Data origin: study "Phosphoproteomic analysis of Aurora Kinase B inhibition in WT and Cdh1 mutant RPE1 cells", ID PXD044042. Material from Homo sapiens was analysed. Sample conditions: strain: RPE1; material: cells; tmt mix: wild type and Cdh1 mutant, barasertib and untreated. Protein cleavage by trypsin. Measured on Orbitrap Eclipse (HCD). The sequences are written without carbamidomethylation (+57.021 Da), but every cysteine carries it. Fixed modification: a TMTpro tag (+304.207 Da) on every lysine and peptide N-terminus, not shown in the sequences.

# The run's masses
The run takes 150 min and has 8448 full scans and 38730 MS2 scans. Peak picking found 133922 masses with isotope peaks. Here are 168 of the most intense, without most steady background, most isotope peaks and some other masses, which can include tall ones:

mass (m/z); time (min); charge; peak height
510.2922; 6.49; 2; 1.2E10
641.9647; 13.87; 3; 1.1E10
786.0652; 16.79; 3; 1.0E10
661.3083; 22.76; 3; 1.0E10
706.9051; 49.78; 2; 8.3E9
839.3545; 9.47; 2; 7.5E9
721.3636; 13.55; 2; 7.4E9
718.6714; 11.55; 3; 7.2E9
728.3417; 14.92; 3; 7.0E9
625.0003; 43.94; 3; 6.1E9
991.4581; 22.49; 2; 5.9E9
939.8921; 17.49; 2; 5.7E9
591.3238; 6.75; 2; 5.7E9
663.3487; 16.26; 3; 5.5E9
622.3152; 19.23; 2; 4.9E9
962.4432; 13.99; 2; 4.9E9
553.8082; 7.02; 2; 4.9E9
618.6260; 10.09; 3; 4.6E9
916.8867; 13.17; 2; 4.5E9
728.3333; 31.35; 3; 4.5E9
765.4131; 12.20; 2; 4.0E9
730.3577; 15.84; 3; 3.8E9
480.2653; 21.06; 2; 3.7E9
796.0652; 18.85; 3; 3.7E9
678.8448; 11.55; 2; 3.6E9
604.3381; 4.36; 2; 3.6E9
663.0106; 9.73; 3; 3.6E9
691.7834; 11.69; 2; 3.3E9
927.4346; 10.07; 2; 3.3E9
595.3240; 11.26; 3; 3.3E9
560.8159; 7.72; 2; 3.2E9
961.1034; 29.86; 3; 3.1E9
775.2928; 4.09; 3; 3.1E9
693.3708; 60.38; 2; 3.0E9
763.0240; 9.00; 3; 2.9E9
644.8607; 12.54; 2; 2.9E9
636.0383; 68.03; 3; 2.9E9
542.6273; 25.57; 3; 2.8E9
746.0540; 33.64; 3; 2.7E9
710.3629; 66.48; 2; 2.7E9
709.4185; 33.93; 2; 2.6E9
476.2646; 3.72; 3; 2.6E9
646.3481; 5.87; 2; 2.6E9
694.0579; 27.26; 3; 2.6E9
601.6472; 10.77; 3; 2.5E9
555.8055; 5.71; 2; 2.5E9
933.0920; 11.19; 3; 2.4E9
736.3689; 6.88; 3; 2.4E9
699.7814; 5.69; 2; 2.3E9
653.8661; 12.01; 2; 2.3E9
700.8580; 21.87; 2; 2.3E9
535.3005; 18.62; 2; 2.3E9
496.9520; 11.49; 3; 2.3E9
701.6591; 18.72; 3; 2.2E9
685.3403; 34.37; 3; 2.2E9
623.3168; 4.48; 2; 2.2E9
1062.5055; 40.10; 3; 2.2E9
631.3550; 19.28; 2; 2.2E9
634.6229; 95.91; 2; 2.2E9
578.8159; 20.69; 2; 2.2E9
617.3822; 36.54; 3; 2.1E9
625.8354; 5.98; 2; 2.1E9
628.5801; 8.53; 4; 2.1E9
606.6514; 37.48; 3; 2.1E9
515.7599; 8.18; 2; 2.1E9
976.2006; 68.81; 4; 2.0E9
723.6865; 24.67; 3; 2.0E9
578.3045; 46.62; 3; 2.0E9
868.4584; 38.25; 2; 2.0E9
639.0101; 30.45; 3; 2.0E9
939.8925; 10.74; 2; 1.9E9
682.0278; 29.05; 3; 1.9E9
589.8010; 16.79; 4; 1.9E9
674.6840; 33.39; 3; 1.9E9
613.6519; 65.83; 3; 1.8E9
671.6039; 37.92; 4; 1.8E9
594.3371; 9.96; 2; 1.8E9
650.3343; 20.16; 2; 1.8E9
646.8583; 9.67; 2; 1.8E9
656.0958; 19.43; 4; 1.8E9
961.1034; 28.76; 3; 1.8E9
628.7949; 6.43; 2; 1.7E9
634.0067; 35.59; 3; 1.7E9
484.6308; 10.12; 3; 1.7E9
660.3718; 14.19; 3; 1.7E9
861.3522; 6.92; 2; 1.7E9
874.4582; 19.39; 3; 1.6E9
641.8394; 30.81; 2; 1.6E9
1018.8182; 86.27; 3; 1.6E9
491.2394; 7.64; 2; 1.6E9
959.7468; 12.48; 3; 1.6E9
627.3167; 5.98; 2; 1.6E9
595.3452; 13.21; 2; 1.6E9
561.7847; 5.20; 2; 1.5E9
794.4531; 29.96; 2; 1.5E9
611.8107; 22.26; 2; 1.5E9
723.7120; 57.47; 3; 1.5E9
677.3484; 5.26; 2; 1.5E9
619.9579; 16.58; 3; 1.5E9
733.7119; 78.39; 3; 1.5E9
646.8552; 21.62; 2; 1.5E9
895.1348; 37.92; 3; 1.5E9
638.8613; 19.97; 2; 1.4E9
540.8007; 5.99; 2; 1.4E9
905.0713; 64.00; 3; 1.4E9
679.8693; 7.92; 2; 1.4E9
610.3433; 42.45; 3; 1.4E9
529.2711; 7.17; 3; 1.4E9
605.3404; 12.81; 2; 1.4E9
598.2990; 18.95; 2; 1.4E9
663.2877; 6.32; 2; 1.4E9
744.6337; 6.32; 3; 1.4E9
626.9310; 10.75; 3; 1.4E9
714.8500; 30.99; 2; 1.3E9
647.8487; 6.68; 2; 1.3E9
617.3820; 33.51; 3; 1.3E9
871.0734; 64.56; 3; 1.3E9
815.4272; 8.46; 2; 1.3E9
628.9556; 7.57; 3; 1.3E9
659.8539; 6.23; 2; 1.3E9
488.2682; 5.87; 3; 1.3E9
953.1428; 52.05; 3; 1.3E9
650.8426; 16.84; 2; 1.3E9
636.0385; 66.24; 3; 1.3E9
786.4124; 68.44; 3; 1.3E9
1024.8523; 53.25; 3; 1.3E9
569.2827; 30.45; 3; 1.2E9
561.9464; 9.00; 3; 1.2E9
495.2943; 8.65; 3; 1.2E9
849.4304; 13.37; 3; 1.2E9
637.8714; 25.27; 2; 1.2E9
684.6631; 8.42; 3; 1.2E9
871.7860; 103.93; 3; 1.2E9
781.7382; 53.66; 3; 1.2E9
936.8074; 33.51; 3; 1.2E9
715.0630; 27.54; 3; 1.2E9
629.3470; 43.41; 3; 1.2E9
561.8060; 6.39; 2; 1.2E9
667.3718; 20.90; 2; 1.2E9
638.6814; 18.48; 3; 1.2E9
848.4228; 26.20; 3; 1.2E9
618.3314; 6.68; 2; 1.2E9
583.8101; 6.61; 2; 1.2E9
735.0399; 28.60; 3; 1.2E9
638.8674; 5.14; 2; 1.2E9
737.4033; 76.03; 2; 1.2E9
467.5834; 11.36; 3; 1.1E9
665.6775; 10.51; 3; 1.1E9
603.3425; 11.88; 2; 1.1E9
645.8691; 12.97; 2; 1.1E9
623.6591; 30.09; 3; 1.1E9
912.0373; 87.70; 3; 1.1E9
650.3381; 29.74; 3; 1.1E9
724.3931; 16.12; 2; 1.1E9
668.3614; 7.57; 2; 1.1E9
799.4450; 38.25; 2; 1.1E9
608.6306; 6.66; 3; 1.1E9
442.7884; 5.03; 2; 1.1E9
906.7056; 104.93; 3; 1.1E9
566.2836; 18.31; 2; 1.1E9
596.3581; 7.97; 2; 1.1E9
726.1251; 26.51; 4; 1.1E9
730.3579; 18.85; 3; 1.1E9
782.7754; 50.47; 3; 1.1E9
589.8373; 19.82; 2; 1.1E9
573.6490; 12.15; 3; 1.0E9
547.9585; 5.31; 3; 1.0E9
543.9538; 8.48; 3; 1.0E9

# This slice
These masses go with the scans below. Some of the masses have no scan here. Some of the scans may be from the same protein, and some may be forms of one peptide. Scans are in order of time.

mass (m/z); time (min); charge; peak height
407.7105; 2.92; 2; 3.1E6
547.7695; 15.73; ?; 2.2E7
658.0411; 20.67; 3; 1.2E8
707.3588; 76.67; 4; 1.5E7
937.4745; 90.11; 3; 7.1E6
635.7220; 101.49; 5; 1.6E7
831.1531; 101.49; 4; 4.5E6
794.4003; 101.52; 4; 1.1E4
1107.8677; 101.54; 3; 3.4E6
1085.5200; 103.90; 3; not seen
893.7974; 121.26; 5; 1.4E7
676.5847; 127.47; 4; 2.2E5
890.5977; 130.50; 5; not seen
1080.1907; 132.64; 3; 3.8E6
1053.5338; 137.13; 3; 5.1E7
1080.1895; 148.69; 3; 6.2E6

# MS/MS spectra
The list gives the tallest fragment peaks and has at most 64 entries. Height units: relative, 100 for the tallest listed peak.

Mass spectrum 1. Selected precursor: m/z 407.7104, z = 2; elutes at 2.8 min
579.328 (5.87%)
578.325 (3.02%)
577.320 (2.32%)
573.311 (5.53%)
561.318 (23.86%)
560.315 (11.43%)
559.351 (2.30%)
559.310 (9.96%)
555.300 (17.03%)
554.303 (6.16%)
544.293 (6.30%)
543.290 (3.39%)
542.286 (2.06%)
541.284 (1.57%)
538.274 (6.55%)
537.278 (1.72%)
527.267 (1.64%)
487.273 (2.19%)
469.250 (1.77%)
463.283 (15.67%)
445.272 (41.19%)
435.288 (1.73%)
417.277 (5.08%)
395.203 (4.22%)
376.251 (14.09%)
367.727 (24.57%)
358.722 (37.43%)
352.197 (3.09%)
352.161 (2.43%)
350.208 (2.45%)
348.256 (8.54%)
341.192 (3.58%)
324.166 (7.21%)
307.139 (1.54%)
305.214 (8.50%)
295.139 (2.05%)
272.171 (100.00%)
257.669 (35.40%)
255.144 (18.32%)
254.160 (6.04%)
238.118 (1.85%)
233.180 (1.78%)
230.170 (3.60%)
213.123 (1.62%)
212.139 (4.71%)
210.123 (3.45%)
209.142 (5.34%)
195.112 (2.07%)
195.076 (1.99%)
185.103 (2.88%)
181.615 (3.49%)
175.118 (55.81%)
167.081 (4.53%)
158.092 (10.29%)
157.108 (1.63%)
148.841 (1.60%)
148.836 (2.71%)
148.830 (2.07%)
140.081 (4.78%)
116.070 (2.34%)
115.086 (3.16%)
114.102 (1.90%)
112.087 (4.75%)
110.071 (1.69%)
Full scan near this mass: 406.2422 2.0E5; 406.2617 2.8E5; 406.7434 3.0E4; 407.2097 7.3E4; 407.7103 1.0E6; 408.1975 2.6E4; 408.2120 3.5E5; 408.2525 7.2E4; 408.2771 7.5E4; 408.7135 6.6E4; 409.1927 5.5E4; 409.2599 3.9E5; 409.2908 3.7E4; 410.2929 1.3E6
Top hit: unidentified

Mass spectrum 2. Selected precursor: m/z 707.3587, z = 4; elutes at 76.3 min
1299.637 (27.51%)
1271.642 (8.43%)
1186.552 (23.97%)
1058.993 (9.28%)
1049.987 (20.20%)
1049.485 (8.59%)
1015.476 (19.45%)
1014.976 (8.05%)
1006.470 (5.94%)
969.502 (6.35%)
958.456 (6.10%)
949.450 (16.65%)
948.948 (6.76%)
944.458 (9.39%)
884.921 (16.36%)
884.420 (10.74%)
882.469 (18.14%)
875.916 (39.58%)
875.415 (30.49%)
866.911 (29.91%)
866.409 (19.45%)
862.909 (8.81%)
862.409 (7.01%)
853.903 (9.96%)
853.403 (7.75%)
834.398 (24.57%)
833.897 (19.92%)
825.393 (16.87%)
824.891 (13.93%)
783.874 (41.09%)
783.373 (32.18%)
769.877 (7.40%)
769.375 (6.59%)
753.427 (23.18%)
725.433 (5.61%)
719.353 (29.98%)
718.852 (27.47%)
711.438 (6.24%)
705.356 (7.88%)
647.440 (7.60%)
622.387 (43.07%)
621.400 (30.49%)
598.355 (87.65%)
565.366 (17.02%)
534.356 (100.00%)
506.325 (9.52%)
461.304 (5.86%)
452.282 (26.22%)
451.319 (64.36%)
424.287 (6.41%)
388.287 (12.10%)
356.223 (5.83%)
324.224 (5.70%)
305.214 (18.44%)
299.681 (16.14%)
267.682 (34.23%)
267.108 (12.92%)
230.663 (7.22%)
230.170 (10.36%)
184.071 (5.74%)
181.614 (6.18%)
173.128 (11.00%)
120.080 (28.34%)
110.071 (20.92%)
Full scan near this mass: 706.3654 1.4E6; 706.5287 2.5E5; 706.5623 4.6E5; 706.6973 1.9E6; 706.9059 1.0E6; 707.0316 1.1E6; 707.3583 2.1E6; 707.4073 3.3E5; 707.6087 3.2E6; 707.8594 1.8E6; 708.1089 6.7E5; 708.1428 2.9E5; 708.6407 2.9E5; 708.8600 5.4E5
Top hit: FLGMESCGIHETTFNSIM[Oxidation]K
Confidence in the match: 99%
Other candidates: -
Ions assigned: 451.319: y(1) | 598.355: y(2) | 299.681: y(2)++ | 711.438: y(3) | 356.223: y(3)++ | 452.282: b(1) | 565.366: b(2) | 622.387: b(3) | 753.427: b(4) | 882.469: b(5) | 969.502: b(6) | 1186.552: b(8) | 1299.637: b(9) | 718.852: b(10)++ | 783.373: b(11)++ | 833.897: b(12)++ | 884.420: b(13)++ | 1014.976: b(15)++ | 534.356: y(2)-CH4SO | 267.682: y(2)-CH4SO++ | 647.440: y(3)-CH4SO | 324.224: y(3)-CH4SO++ | 824.891: b(12)-H2O++ | 875.415: b(13)-H2O++ | 948.948: b(14)-H2O++ | 1006.470: b(15)-NH3++ | 1049.485: b(16)-H2O++ | 1049.987: b(16)-NH3++ | 424.287: a(1) | 725.433: a(4) | 1271.642: a(9) | 267.108: int. HE | 110.071: H immonium | 120.080: F immonium | 305.214: tag ion | 719.353: b(10)++ isotope | 783.874: b(11)++ isotope | 825.393: b(12)-H2O++ isotope | 834.398: b(12)++ isotope | 875.916: b(13)-H2O++ isotope | 884.921: b(13)++ isotope

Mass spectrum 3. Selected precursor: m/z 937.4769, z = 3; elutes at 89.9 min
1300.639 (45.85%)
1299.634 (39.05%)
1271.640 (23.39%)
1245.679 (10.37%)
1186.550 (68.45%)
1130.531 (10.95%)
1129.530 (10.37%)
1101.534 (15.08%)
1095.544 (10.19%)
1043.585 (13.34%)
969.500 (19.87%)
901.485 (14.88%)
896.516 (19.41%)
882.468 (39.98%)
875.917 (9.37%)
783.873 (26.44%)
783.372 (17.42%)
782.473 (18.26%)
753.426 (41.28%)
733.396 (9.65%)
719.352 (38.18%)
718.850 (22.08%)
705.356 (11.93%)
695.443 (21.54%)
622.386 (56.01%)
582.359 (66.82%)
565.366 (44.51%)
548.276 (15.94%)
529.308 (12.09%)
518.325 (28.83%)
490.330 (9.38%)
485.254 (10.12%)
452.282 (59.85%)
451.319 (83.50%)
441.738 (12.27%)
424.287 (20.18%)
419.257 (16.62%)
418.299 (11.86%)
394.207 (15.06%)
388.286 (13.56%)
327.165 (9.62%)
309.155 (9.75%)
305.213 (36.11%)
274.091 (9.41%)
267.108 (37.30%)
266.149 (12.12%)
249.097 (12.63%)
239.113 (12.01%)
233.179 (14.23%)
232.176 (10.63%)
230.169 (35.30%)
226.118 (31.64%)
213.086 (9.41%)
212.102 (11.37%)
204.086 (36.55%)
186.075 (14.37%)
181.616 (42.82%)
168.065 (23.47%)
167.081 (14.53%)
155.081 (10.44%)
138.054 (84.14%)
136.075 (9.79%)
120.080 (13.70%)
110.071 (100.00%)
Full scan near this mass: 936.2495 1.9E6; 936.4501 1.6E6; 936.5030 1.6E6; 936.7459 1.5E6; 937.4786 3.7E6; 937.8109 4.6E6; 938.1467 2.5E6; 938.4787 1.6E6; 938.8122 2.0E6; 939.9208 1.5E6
Against scan 2, the neutral mass is about 16.00 Da lighter. Recurring here: that scan's b(4), b(5), b(6), b(8), b(9), b(10)++, b(11)++ and y(1). Moved by the same mass: that scan's y(2) to 582.359, y(3) to 695.443.
Top hit: FLGMESCGIHETTFNSIMK
Confidence in the match: 99%
Other candidates: -
Ions assigned: 451.319: y(1) | 582.359: y(2) | 695.443: y(3) | 782.473: y(4) | 896.516: y(5) | 1043.585: y(6) | 1245.679: y(8) | 452.282: b(1) | 565.366: b(2) | 622.386: b(3) | 753.426: b(4) | 882.468: b(5) | 969.500: b(6) | 1129.530: b(7) | 1186.550: b(8) | 1299.634: b(9) | 718.850: b(10)++ | 783.372: b(11)++ | 424.287: a(1) | 1101.534: a(7) | 1271.640: a(9) | 239.113: int. HE-CO | 249.097: int. HE-H2O | 267.108: int. HE | 110.071: H immonium | 120.080: F immonium | 305.213: tag ion | 719.352: b(10)++ isotope | 783.873: b(11)++ isotope | 1130.531: b(7) isotope | 1300.639: b(9) isotope

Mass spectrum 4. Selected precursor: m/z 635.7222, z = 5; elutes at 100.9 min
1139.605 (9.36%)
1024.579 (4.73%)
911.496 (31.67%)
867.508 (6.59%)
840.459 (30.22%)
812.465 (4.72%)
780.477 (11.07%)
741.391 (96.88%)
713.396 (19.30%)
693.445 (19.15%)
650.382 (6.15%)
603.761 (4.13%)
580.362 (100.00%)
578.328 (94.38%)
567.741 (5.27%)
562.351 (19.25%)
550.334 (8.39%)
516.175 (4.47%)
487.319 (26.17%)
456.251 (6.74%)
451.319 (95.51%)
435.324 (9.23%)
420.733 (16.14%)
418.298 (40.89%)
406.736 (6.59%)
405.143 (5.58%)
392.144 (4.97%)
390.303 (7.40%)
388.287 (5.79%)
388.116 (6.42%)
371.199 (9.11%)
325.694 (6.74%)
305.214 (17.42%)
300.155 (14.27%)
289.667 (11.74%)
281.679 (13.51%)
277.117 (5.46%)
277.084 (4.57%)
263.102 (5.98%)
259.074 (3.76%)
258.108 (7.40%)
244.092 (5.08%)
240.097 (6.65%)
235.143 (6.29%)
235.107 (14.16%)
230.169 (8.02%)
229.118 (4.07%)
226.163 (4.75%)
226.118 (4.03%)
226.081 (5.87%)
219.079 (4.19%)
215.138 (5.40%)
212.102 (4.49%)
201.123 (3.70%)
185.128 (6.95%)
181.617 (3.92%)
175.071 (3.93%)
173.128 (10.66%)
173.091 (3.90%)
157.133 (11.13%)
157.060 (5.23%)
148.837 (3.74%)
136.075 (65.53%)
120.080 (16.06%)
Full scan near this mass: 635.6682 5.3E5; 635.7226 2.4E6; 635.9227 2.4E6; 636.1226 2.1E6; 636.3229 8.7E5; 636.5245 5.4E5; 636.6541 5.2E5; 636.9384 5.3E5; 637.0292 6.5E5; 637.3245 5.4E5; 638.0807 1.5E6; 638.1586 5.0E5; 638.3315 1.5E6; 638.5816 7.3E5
Top hit: LCYVALDFEQEM[Oxidation]ATAASSSSLEK
Confidence in the match: 99%
Other candidates: -
Ions assigned: 451.319: y(1) | 226.163: y(1)++ | 580.362: y(2) | 693.445: y(3) | 780.477: y(4) | 867.508: y(5) | 418.298: b(1) | 578.328: b(2) | 741.391: b(3) | 840.459: b(4) | 911.496: b(5) | 1024.579: b(6) | 1139.605: b(7) | 562.351: y(2)-H2O | 281.679: y(2)-H2O++ | 390.303: a(1) | 550.334: a(2) | 713.396: a(3) | 812.465: a(4) | 157.060: int. SS-H2O | 157.133: int. AL-CO | 173.091: int. AT | 173.128: int. SL-CO | 175.071: int. SS | 185.128: int. AL | 201.123: int. SL | 219.079: int. M[Oxidation]A | 229.118: int. LD | 235.107: int. DF-CO | 240.097: int. EQ-H2O | 258.108: int. EQ | 259.074: int. EM[Oxidation]-H2O | 263.102: int. DF | 277.084: int. EM[Oxidation] | 277.117: int. FE | 300.155: int. ALD | 392.144: int. DFE | 405.143: int. QEM[Oxidation] | 120.080: F immonium | 136.075: Y immonium | 305.214: tag ion

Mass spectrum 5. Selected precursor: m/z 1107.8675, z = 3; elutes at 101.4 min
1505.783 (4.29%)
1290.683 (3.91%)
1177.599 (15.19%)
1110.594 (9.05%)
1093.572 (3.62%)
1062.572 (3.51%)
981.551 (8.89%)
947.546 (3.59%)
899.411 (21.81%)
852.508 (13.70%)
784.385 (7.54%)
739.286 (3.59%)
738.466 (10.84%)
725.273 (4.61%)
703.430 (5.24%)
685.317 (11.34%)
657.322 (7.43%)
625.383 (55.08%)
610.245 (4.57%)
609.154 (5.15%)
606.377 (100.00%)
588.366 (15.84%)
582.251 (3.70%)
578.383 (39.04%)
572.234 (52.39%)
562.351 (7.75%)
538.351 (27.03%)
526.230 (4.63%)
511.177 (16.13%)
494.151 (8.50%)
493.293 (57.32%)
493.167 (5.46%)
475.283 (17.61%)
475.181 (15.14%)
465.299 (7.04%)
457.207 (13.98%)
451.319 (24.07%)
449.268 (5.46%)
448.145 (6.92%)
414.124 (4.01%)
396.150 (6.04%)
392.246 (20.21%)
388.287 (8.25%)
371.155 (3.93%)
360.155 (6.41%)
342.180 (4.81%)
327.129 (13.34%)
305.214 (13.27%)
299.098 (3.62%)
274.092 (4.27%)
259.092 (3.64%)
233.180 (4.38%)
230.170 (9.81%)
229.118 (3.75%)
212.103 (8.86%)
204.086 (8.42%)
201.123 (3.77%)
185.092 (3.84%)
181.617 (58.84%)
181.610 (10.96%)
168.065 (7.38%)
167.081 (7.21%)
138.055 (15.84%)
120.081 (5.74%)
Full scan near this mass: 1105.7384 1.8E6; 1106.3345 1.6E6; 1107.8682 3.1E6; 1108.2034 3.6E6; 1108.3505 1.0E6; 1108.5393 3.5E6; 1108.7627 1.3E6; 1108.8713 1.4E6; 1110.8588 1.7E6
Top hit: STLPPFDDIVDPNDS[Phospho]DVEENISSK
Confidence in the match: 99%
Other candidates: -
Ions assigned: 451.319: y(1) | 538.351: y(2) | 625.383: y(3) | 738.466: y(4) | 852.508: y(5) | 981.551: y(6) | 1110.594: y(7) | 392.246: b(1) | 493.293: b(2) | 606.377: b(3) | 703.430: b(4) | 947.546: b(6) | 1062.572: b(7) | 1177.599: b(8) | 1290.683: b(9) | 1093.572: y(7)-NH3 | 475.283: b(2)-H2O | 588.366: b(3)-H2O | 465.299: a(2) | 578.383: a(3) | 201.123: int. IS | 212.103: int. PN | 229.118: int. DI | 259.092: int. EE | 327.129: int. DPN | 342.180: int. PPF | 360.155: int. PFD | 457.207: int. PPFD | 475.181: int. PFDD | 572.234: int. PPFDD | 609.154: int. PNDS[Phospho]D | 685.317: int. PPFDDI | 120.081: F immonium | 305.214: tag ion

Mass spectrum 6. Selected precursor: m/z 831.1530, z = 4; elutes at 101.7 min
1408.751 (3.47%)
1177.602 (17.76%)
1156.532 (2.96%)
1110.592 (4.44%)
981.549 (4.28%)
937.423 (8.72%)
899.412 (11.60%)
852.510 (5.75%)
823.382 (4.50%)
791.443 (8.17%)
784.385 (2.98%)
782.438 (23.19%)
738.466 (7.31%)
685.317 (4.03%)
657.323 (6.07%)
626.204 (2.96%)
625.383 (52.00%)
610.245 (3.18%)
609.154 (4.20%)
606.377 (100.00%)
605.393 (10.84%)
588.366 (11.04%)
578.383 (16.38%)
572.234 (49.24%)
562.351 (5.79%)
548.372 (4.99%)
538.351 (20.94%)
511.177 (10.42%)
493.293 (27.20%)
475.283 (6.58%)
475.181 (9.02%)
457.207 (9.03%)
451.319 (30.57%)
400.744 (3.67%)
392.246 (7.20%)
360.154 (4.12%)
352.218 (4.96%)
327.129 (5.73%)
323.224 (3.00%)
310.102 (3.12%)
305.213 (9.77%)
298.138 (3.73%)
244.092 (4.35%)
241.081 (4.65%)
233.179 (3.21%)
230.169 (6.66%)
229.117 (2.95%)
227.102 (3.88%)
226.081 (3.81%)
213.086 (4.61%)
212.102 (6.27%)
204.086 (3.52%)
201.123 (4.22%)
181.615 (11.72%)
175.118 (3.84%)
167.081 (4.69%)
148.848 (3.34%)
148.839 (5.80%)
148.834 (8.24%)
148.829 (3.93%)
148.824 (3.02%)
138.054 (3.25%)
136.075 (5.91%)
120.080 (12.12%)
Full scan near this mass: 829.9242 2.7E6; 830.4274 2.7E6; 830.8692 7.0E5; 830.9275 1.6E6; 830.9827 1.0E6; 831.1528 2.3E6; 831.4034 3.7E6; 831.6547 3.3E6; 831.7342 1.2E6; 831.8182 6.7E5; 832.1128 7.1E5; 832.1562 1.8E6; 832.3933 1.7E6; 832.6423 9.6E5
Same neutral mass as scan 5, at another charge and at about the same time. The peaks in common include scan 5's b(8), y(1), y(2), y(3), y(4), y(5), y(6) and y(7).
Top hit: STLPPFDDIVDPNDS[Phospho]DVEENISSK
Confidence in the match: 90%
Other candidates: -
Ions assigned: 451.319: y(1) | 538.351: y(2) | 625.383: y(3) | 738.466: y(4) | 852.510: y(5) | 981.549: y(6) | 1110.592: y(7) | 392.246: b(1) | 493.293: b(2) | 606.377: b(3) | 1177.602: b(8) | 475.283: b(2)-H2O | 588.366: b(3)-H2O | 578.383: a(3) | 201.123: int. IS | 212.102: int. PN | 213.086: int. DP | 226.081: int. EN-H2O | 229.117: int. DI | 244.092: int. EN | 327.129: int. DPN | 360.154: int. PFD | 457.207: int. PPFD | 475.181: int. PFDD | 572.234: int. PPFDD | 609.154: int. PNDS[Phospho]D | 685.317: int. PPFDDI | 120.080: F immonium | 305.213: tag ion

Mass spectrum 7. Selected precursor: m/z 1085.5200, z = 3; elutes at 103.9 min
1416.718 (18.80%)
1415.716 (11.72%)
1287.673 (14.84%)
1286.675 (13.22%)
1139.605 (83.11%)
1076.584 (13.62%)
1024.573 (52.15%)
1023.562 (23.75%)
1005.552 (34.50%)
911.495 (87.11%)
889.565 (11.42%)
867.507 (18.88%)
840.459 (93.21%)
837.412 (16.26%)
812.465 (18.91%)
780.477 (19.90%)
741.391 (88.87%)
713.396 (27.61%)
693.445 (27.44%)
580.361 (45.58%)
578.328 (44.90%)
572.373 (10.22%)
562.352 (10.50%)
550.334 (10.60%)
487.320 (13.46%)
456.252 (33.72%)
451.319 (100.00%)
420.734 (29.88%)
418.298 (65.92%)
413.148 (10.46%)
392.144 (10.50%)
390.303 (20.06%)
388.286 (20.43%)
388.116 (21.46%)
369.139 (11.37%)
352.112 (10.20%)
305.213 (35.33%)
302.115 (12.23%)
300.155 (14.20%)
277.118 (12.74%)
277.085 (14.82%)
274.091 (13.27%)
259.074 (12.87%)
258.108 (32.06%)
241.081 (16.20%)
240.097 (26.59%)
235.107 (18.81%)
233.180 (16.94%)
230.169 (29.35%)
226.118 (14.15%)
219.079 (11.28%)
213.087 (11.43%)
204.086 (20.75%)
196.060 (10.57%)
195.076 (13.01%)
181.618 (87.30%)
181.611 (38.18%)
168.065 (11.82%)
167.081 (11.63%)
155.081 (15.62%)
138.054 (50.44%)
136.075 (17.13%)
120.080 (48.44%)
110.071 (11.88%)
Compared with scan 4, this peptide measures about 79.96 Da heavier. Shared peaks include scan 4's b(5), b(6), b(7), y(1), y(2), y(3), y(4) and y(5).
Top hit: LCYVALDFEQEM[Oxidation]ATAAS[Phospho]SSSLEK
Confidence in the match: 50%
Other candidates: LCYVALDFEQEM[Oxidation]ATAASS[Phospho]SSLEK (40%)
Ions assigned (best match): 451.319: y(1) | 580.361: y(2) | 693.445: y(3) | 780.477: y(4) | 867.507: y(5) | 418.298: b(1) | 578.328: b(2) | 741.391: b(3) | 840.459: b(4) | 911.495: b(5) | 1024.573: b(6) | 1139.605: b(7) | 1286.675: b(8) | 1415.716: b(9) | 562.352: y(2)-H2O | 1023.562: y(7)-H3PO4 | 390.303: a(1) | 550.334: a(2) | 713.396: a(3) | 812.465: a(4) | 219.079: int. M[Oxidation]A | 240.097: int. EQ-H2O | 258.108: int. EQ | 259.074: int. EM[Oxidation]-H2O | 277.085: int. EM[Oxidation] | 277.118: int. FE | 300.155: int. ALD | 392.144: int. DFE | 120.080: F immonium | 136.075: Y immonium | 305.213: tag ion | 1287.673: b(8) isotope | 1416.718: b(9) isotope

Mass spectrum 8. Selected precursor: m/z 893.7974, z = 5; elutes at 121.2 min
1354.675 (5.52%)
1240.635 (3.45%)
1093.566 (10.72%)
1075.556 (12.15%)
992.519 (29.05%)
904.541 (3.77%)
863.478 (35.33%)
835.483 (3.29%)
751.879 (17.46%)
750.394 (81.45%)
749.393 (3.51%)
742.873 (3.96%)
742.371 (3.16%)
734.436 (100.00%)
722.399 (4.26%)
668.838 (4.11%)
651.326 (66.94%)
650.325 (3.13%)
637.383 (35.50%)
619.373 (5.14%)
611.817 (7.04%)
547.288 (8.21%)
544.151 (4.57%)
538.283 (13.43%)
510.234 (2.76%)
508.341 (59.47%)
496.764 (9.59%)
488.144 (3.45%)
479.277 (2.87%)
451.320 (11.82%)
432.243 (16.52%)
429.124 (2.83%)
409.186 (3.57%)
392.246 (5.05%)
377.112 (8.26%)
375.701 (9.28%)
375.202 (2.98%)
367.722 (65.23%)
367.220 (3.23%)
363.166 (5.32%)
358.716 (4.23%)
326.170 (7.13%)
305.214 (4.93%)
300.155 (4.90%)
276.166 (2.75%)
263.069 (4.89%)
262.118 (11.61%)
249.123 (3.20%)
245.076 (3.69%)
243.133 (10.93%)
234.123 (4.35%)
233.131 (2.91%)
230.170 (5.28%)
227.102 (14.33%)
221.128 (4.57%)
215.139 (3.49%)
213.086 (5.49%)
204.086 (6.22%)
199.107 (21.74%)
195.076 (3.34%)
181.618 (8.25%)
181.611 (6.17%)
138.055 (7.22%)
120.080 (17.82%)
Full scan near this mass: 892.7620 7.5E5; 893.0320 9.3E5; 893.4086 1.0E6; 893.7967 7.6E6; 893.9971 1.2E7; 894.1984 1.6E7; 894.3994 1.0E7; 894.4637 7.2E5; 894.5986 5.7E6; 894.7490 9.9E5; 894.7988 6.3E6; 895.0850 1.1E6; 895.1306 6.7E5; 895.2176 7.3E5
Top hit: SSGDVLETFNFLENADDS[Phospho]DEDEENDM[Oxidation]IEGIPEGK
Confidence in the match: 85%
Other candidates: -
Ions assigned: 451.320: y(1) | 508.341: y(2) | 637.383: y(3) | 734.436: y(4) | 367.722: y(4)++ | 904.541: y(6) | 392.246: b(1) | 479.277: b(2) | 651.326: b(4) | 750.394: b(5) | 863.478: b(6) | 992.519: b(7) | 1093.566: b(8) | 1240.635: b(9) | 1354.675: b(10) | 619.373: y(3)-H2O | 358.716: y(4)-H2O++ | 1075.556: b(8)-H2O | 722.399: a(5) | 835.483: a(6) | 199.107: int. PE-CO | 215.139: int. LE-CO | 221.128: int. TF-CO | 227.102: int. PE | 234.123: int. FN-CO | 243.133: int. LE | 245.076: int. DE | 249.123: int. TF | 262.118: int. FN | 263.069: int. DM[Oxidation] | 300.155: int. IEG | 363.166: int. TFN | 375.202: int. NFL | 377.112: int. NDM[Oxidation] | 409.186: int. FNF | 510.234: int. TFNF | 120.080: F immonium | 305.214: tag ion

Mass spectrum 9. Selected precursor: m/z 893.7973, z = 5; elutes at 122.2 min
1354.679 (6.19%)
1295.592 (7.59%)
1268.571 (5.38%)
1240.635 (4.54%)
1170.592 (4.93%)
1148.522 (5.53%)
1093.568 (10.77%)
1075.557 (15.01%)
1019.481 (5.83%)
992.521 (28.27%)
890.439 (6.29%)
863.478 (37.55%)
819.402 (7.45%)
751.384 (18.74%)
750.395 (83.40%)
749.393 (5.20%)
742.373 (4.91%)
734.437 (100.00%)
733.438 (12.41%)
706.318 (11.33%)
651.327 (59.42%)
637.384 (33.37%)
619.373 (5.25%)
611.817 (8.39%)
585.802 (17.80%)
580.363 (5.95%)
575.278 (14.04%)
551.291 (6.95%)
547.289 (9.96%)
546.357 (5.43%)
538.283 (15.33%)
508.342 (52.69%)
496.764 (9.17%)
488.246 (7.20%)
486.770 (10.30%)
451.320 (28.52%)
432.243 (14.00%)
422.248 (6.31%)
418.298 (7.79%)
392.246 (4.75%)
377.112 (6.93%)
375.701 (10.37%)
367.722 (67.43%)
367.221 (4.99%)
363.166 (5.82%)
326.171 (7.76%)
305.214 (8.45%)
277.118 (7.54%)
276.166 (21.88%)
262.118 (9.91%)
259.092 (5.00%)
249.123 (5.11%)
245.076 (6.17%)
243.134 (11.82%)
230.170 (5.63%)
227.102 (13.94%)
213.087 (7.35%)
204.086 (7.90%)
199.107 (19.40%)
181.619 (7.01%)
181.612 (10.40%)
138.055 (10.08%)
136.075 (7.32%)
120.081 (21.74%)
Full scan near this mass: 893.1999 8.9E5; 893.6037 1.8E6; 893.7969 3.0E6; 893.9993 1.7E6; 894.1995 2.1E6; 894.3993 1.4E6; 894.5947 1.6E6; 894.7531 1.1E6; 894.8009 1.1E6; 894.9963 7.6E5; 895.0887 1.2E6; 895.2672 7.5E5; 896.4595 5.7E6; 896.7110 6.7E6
The same precursor as scan 8. Shared peaks include that scan's b(8), b(9), b(10), y(1), y(2), y(3), y(4) and y(4)++.
Top hit: SSGDVLETFNFLENADDS[Phospho]DEDEENDM[Oxidation]IEGIPEGK
Confidence in the match: 90%
Other candidates: -
Ions assigned: 451.320: y(1) | 508.342: y(2) | 637.384: y(3) | 734.437: y(4) | 367.722: y(4)++ | 392.246: b(1) | 651.327: b(4) | 750.395: b(5) | 863.478: b(6) | 992.521: b(7) | 1093.568: b(8) | 1240.635: b(9) | 1354.679: b(10) | 619.373: y(3)-H2O | 1075.557: b(8)-H2O | 199.107: int. PE-CO | 227.102: int. PE | 243.134: int. LE | 245.076: int. DE | 249.123: int. TF | 259.092: int. EE | 262.118: int. FN | 363.166: int. TFN | 377.112: int. NDM[Oxidation] | 120.081: F immonium | 305.214: tag ion

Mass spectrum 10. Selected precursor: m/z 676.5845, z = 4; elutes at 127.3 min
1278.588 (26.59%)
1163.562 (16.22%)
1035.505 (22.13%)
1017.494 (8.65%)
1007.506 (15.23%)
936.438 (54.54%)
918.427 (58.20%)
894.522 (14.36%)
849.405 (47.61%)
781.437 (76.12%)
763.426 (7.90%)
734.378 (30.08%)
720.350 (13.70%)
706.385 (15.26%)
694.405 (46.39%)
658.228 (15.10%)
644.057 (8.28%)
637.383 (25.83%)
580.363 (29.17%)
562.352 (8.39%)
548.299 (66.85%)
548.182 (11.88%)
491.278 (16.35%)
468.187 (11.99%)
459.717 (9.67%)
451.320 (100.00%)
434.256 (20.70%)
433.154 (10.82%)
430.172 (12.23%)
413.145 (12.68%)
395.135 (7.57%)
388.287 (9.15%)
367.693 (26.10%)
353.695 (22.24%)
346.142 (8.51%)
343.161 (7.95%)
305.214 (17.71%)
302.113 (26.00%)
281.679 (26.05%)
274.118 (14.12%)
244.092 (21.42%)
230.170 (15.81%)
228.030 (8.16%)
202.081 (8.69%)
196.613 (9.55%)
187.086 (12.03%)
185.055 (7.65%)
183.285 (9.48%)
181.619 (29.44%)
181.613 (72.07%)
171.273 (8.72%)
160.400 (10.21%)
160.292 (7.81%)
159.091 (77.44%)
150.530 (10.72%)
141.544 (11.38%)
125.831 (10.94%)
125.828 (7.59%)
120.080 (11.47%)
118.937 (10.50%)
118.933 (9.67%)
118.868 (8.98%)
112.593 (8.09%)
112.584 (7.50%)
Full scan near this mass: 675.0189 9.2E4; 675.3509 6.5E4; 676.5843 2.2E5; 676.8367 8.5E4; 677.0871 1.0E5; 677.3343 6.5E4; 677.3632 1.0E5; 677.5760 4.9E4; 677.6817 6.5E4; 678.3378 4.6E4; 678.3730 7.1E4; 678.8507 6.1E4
Top hit: EGGWDSVQDWMDVLSGGEK
Confidence in the match: 99%
Other candidates: -
Ions assigned: 451.320: y(1) | 580.363: y(2) | 637.383: y(3) | 694.405: y(4) | 781.437: y(5) | 894.522: y(6) | 434.256: b(1) | 491.278: b(2) | 548.299: b(3) | 734.378: b(4) | 849.405: b(5) | 936.438: b(6) | 1035.505: b(7) | 1163.562: b(8) | 1278.588: b(9) | 562.352: y(2)-H2O | 281.679: y(2)-H2O++ | 763.426: y(5)-H2O | 918.427: b(6)-H2O | 1017.494: b(7)-H2O | 706.385: a(4) | 1007.506: a(7) | 202.081: int. SGG | 244.092: int. QD | 274.118: int. WD-CO | 302.113: int. WD | 343.161: int. VQD | 346.142: int. MDV | 430.172: int. QDW | 433.154: int. DWM | 548.182: int. DWMD | 159.091: W immonium | 305.214: tag ion

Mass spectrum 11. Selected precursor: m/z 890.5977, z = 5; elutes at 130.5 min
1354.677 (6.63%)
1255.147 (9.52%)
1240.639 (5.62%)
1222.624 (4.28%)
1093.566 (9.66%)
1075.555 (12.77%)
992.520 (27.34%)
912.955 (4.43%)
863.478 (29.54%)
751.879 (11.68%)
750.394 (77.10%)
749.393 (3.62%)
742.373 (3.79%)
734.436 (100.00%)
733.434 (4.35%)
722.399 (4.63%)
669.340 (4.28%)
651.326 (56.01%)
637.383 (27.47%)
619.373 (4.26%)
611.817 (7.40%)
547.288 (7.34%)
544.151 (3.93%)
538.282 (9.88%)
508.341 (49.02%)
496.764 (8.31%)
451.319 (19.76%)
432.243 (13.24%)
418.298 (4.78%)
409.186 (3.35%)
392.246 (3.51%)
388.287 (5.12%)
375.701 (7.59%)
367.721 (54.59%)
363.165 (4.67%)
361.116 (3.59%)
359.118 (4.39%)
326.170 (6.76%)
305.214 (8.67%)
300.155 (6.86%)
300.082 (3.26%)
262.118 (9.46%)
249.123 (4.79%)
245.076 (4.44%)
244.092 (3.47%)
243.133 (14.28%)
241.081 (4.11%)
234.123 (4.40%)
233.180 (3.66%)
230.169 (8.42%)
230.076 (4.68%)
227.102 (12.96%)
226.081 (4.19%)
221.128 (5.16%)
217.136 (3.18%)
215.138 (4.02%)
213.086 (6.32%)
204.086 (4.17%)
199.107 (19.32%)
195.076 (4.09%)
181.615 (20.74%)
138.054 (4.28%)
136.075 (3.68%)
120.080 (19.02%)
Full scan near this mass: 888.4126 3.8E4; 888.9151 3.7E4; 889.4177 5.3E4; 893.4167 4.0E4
Against scan 9, this peptide measures about 16.00 Da lighter. Shared peaks include scan 9's b(8), b(9), b(10), y(1), y(2), y(3), y(4) and y(4)++.
Top hit: SSGDVLETFNFLENADDS[Phospho]DEDEENDMIEGIPEGK
Confidence in the match: 90%
Other candidates: -
Ions assigned: 451.319: y(1) | 508.341: y(2) | 637.383: y(3) | 734.436: y(4) | 367.721: y(4)++ | 392.246: b(1) | 651.326: b(4) | 750.394: b(5) | 863.478: b(6) | 992.520: b(7) | 1093.566: b(8) | 1240.639: b(9) | 1354.677: b(10) | 619.373: y(3)-H2O | 1075.555: b(8)-H2O | 1222.624: b(9)-H2O | 722.399: a(5) | 199.107: int. PE-CO | 215.138: int. LE-CO | 221.128: int. TF-CO | 226.081: int. EN-H2O | 227.102: int. PE | 230.076: int. ND | 234.123: int. FN-CO | 243.133: int. LE | 244.092: int. EN | 245.076: int. DE | 249.123: int. TF | 262.118: int. FN | 300.155: int. IEG | 359.118: int. END | 361.116: int. NDM | 363.165: int. TFN | 409.186: int. FNF | 120.080: F immonium | 305.214: tag ion

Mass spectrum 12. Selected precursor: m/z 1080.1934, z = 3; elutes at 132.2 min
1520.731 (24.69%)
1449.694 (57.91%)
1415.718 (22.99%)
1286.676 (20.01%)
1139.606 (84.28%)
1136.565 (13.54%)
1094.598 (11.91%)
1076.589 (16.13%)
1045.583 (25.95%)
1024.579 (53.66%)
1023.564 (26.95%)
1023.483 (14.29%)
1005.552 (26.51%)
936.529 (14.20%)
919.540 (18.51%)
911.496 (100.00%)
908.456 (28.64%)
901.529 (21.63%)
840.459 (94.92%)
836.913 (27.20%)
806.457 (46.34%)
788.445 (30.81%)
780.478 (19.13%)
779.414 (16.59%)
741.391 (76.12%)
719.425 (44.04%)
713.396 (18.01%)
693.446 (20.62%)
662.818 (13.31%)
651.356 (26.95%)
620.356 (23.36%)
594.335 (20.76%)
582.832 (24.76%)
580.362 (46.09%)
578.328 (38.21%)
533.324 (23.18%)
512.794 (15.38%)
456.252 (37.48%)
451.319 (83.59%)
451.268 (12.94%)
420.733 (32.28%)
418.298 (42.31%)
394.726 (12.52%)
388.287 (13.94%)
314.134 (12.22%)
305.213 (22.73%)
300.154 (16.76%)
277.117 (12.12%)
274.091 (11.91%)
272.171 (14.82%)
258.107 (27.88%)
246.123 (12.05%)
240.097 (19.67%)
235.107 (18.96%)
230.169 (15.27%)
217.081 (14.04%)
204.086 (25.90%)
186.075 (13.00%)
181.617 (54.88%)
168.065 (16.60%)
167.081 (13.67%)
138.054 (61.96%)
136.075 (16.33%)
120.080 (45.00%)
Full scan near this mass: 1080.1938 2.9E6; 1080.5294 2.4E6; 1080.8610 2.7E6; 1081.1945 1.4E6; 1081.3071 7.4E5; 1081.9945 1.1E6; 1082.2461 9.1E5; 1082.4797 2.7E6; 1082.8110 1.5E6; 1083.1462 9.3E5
Relative to scan 4, this peptide measures about 63.98 Da heavier. Recurring here: scan 4's b(4), b(5), b(6), b(7), y(1), y(2), y(3) and y(4).
Top hit: LCYVALDFEQEMATAASSS[Phospho]SLEK
Confidence in the match: 60%
Other candidates: LCYVALDFEQEMATAASS[Phospho]SSLEK (35%)
Ions assigned (best match): 451.319: y(1) | 580.362: y(2) | 693.446: y(3) | 780.478: y(4) | 418.298: b(1) | 578.328: b(2) | 741.391: b(3) | 840.459: b(4) | 911.496: b(5) | 1024.579: b(6) | 1139.606: b(7) | 1286.676: b(8) | 1415.718: b(9) | 936.529: y(6)-H3PO4 | 1023.564: y(7)-H3PO4 | 1094.598: y(8)-H3PO4 | 713.396: a(3) | 240.097: int. EQ-H2O | 258.107: int. EQ | 277.117: int. FE | 300.154: int. ALD | 120.080: F immonium | 136.075: Y immonium | 305.213: tag ion

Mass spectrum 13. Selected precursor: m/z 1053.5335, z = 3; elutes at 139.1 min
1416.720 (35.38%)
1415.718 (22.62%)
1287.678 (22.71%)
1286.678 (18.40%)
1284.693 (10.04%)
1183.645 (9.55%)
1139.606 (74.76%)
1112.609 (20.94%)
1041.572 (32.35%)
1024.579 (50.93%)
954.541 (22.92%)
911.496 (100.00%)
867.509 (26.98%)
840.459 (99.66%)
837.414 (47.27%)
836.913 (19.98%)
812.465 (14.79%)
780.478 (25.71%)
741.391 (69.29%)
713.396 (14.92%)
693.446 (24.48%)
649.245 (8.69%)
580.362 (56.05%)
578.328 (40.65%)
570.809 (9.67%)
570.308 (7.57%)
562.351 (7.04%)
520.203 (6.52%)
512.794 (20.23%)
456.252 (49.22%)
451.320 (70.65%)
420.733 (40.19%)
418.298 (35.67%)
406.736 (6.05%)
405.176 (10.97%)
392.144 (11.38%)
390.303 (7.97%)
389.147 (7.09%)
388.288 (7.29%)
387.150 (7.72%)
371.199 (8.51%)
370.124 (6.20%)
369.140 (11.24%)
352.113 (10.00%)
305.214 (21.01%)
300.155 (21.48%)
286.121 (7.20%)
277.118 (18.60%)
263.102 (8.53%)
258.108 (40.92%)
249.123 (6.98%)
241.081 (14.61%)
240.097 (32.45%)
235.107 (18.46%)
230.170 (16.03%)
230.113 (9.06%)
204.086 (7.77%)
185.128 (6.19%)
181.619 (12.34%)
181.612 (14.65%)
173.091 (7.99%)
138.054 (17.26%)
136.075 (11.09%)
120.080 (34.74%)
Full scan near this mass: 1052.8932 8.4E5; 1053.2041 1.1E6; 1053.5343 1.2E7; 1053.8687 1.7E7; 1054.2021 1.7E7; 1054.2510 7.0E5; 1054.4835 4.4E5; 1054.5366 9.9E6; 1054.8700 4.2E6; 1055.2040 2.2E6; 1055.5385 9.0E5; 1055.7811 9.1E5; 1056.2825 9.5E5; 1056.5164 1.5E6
Relative to scan 4, this peptide measures about 16.00 Da lighter. The peaks in common include scan 4's b(5), b(6), b(7), y(1), y(2), y(3), y(4) and y(5).
Top hit: LCYVALDFEQEMATAASSSSLEK
Confidence in the match: 99%
Other candidates: -
Ions assigned: 451.320: y(1) | 580.362: y(2) | 693.446: y(3) | 780.478: y(4) | 867.509: y(5) | 954.541: y(6) | 1041.572: y(7) | 1112.609: y(8) | 1183.645: y(9) | 1284.693: y(10) | 418.298: b(1) | 578.328: b(2) | 741.391: b(3) | 840.459: b(4) | 911.496: b(5) | 1024.579: b(6) | 1139.606: b(7) | 1286.678: b(8) | 1415.718: b(9) | 562.351: y(2)-H2O | 390.303: a(1) | 713.396: a(3) | 812.465: a(4) | 173.091: int. AT | 185.128: int. AL | 230.113: int. AAS | 235.107: int. DF-CO | 240.097: int. EQ-H2O | 249.123: int. FE-CO | 258.108: int. EQ | 263.102: int. DF | 277.118: int. FE | 300.155: int. ALD | 369.140: int. EQE-H2O | 387.150: int. EQE | 389.147: int. QEM | 392.144: int. DFE | 405.176: int. FEQ | 520.203: int. DFEQ | 120.080: F immonium | 136.075: Y immonium | 305.214: tag ion | 1287.678: b(8) isotope | 1416.720: b(9) isotope

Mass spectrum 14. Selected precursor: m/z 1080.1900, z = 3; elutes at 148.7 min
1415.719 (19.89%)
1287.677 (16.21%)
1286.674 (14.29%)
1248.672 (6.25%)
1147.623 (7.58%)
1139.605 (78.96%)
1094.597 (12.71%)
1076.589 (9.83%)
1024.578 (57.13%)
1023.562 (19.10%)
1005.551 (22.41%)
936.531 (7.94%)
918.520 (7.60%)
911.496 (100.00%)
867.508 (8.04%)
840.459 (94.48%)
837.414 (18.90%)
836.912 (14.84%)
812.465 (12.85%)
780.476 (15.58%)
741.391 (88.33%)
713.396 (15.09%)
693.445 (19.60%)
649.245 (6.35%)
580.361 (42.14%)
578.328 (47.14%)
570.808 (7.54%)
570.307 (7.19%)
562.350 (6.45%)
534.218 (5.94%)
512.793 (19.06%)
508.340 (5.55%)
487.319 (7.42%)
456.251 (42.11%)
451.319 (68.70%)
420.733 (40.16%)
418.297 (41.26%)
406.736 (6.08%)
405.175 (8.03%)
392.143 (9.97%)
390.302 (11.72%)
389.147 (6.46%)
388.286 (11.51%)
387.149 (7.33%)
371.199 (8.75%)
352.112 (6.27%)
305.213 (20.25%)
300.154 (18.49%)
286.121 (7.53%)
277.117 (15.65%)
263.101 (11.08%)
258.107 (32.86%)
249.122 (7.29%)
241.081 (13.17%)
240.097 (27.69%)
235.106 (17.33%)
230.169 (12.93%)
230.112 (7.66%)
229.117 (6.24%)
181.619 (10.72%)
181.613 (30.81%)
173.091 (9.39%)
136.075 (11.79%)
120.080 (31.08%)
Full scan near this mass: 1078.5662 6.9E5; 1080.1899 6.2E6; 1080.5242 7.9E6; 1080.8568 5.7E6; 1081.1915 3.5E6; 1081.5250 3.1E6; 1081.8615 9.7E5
Compared with scan 13, this peptide measures about 79.97 Da heavier. The peaks in common include that scan's b(7), b(8), b(9), y(1), y(2), y(3), y(4) and y(5).
Top hit: LCYVALDFEQEMATAASS[Phospho]SSLEK
Confidence in the match: 80%
Other candidates: LCYVALDFEQEMATAAS[Phospho]SSSLEK (15%)
Ions assigned (best match): 451.319: y(1) | 580.361: y(2) | 693.445: y(3) | 780.476: y(4) | 867.508: y(5) | 418.297: b(1) | 578.328: b(2) | 741.391: b(3) | 840.459: b(4) | 911.496: b(5) | 1024.578: b(6) | 1139.605: b(7) | 1286.674: b(8) | 1415.719: b(9) | 562.350: y(2)-H2O | 936.531: y(6)-H3PO4 | 1023.562: y(7)-H3PO4 | 1094.597: y(8)-H3PO4 | 390.302: a(1) | 713.396: a(3) | 812.465: a(4) | 173.091: int. AT | 229.117: int. LD | 230.112: int. AAS | 235.106: int. DF-CO | 240.097: int. EQ-H2O | 249.122: int. FE-CO | 258.107: int. EQ | 263.101: int. DF | 277.117: int. FE | 300.154: int. ALD | 387.149: int. EQE | 389.147: int. QEM | 392.143: int. DFE | 405.175: int. FEQ | 534.218: int. FEQE | 120.080: F immonium | 136.075: Y immonium | 305.213: tag ion | 1287.677: b(8) isotope

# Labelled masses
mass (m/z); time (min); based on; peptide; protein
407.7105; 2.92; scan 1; not assigned; -
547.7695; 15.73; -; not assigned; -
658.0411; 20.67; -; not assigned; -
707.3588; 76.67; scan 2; FLGMESCGIHETTFNSIM[Oxidation]K; ACTG1 (or a close relative)
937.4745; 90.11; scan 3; FLGMESCGIHETTFNSIMK; ACTG1 (or a close relative)
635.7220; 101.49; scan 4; LCYVALDFEQEM[Oxidation]ATAASSSSLEK; ACTG1 (or a close relative)
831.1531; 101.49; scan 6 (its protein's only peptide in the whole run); STLPPFDDIVDPNDS[Phospho]DVEENISSK; MLLT3 (rests on one peptide)
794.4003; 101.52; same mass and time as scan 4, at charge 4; LCYVALDFEQEM[Oxidation]ATAASSSSLEK; ACTG1 (or a close relative)
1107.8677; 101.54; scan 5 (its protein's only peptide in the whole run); STLPPFDDIVDPNDS[Phospho]DVEENISSK; MLLT3 (rests on one peptide)
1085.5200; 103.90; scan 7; LCYVALDFEQEM[Oxidation]ATAAS[Phospho]SSSLEK (site uncertain); ACTG1 (or a close relative)
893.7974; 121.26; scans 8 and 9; SSGDVLETFNFLENADDS[Phospho]DEDEENDM[Oxidation]IEGIPEGK; STRN3
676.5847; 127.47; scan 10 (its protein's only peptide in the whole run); EGGWDSVQDWMDVLSGGEK; ABCD3 (rests on one peptide)
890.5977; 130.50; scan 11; SSGDVLETFNFLENADDS[Phospho]DEDEENDMIEGIPEGK; STRN3
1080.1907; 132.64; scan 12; LCYVALDFEQEMATAASSS[Phospho]SLEK (site uncertain); ACTG1 (or a close relative)
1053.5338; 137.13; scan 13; LCYVALDFEQEMATAASSSSLEK; ACTG1 (or a close relative)
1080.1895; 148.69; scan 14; LCYVALDFEQEMATAASS[Phospho]SSLEK (site uncertain); ACTG1 (or a close relative)

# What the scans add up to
- Scans 2, 3, 4, 7, 12, 13 and 14: 2 peptides of Actin, cytoplasmic 2 (ACTG1, P63261). These scans cover residues 216-238 and 266-284 of its 375 residues. Each could also come from a close relative.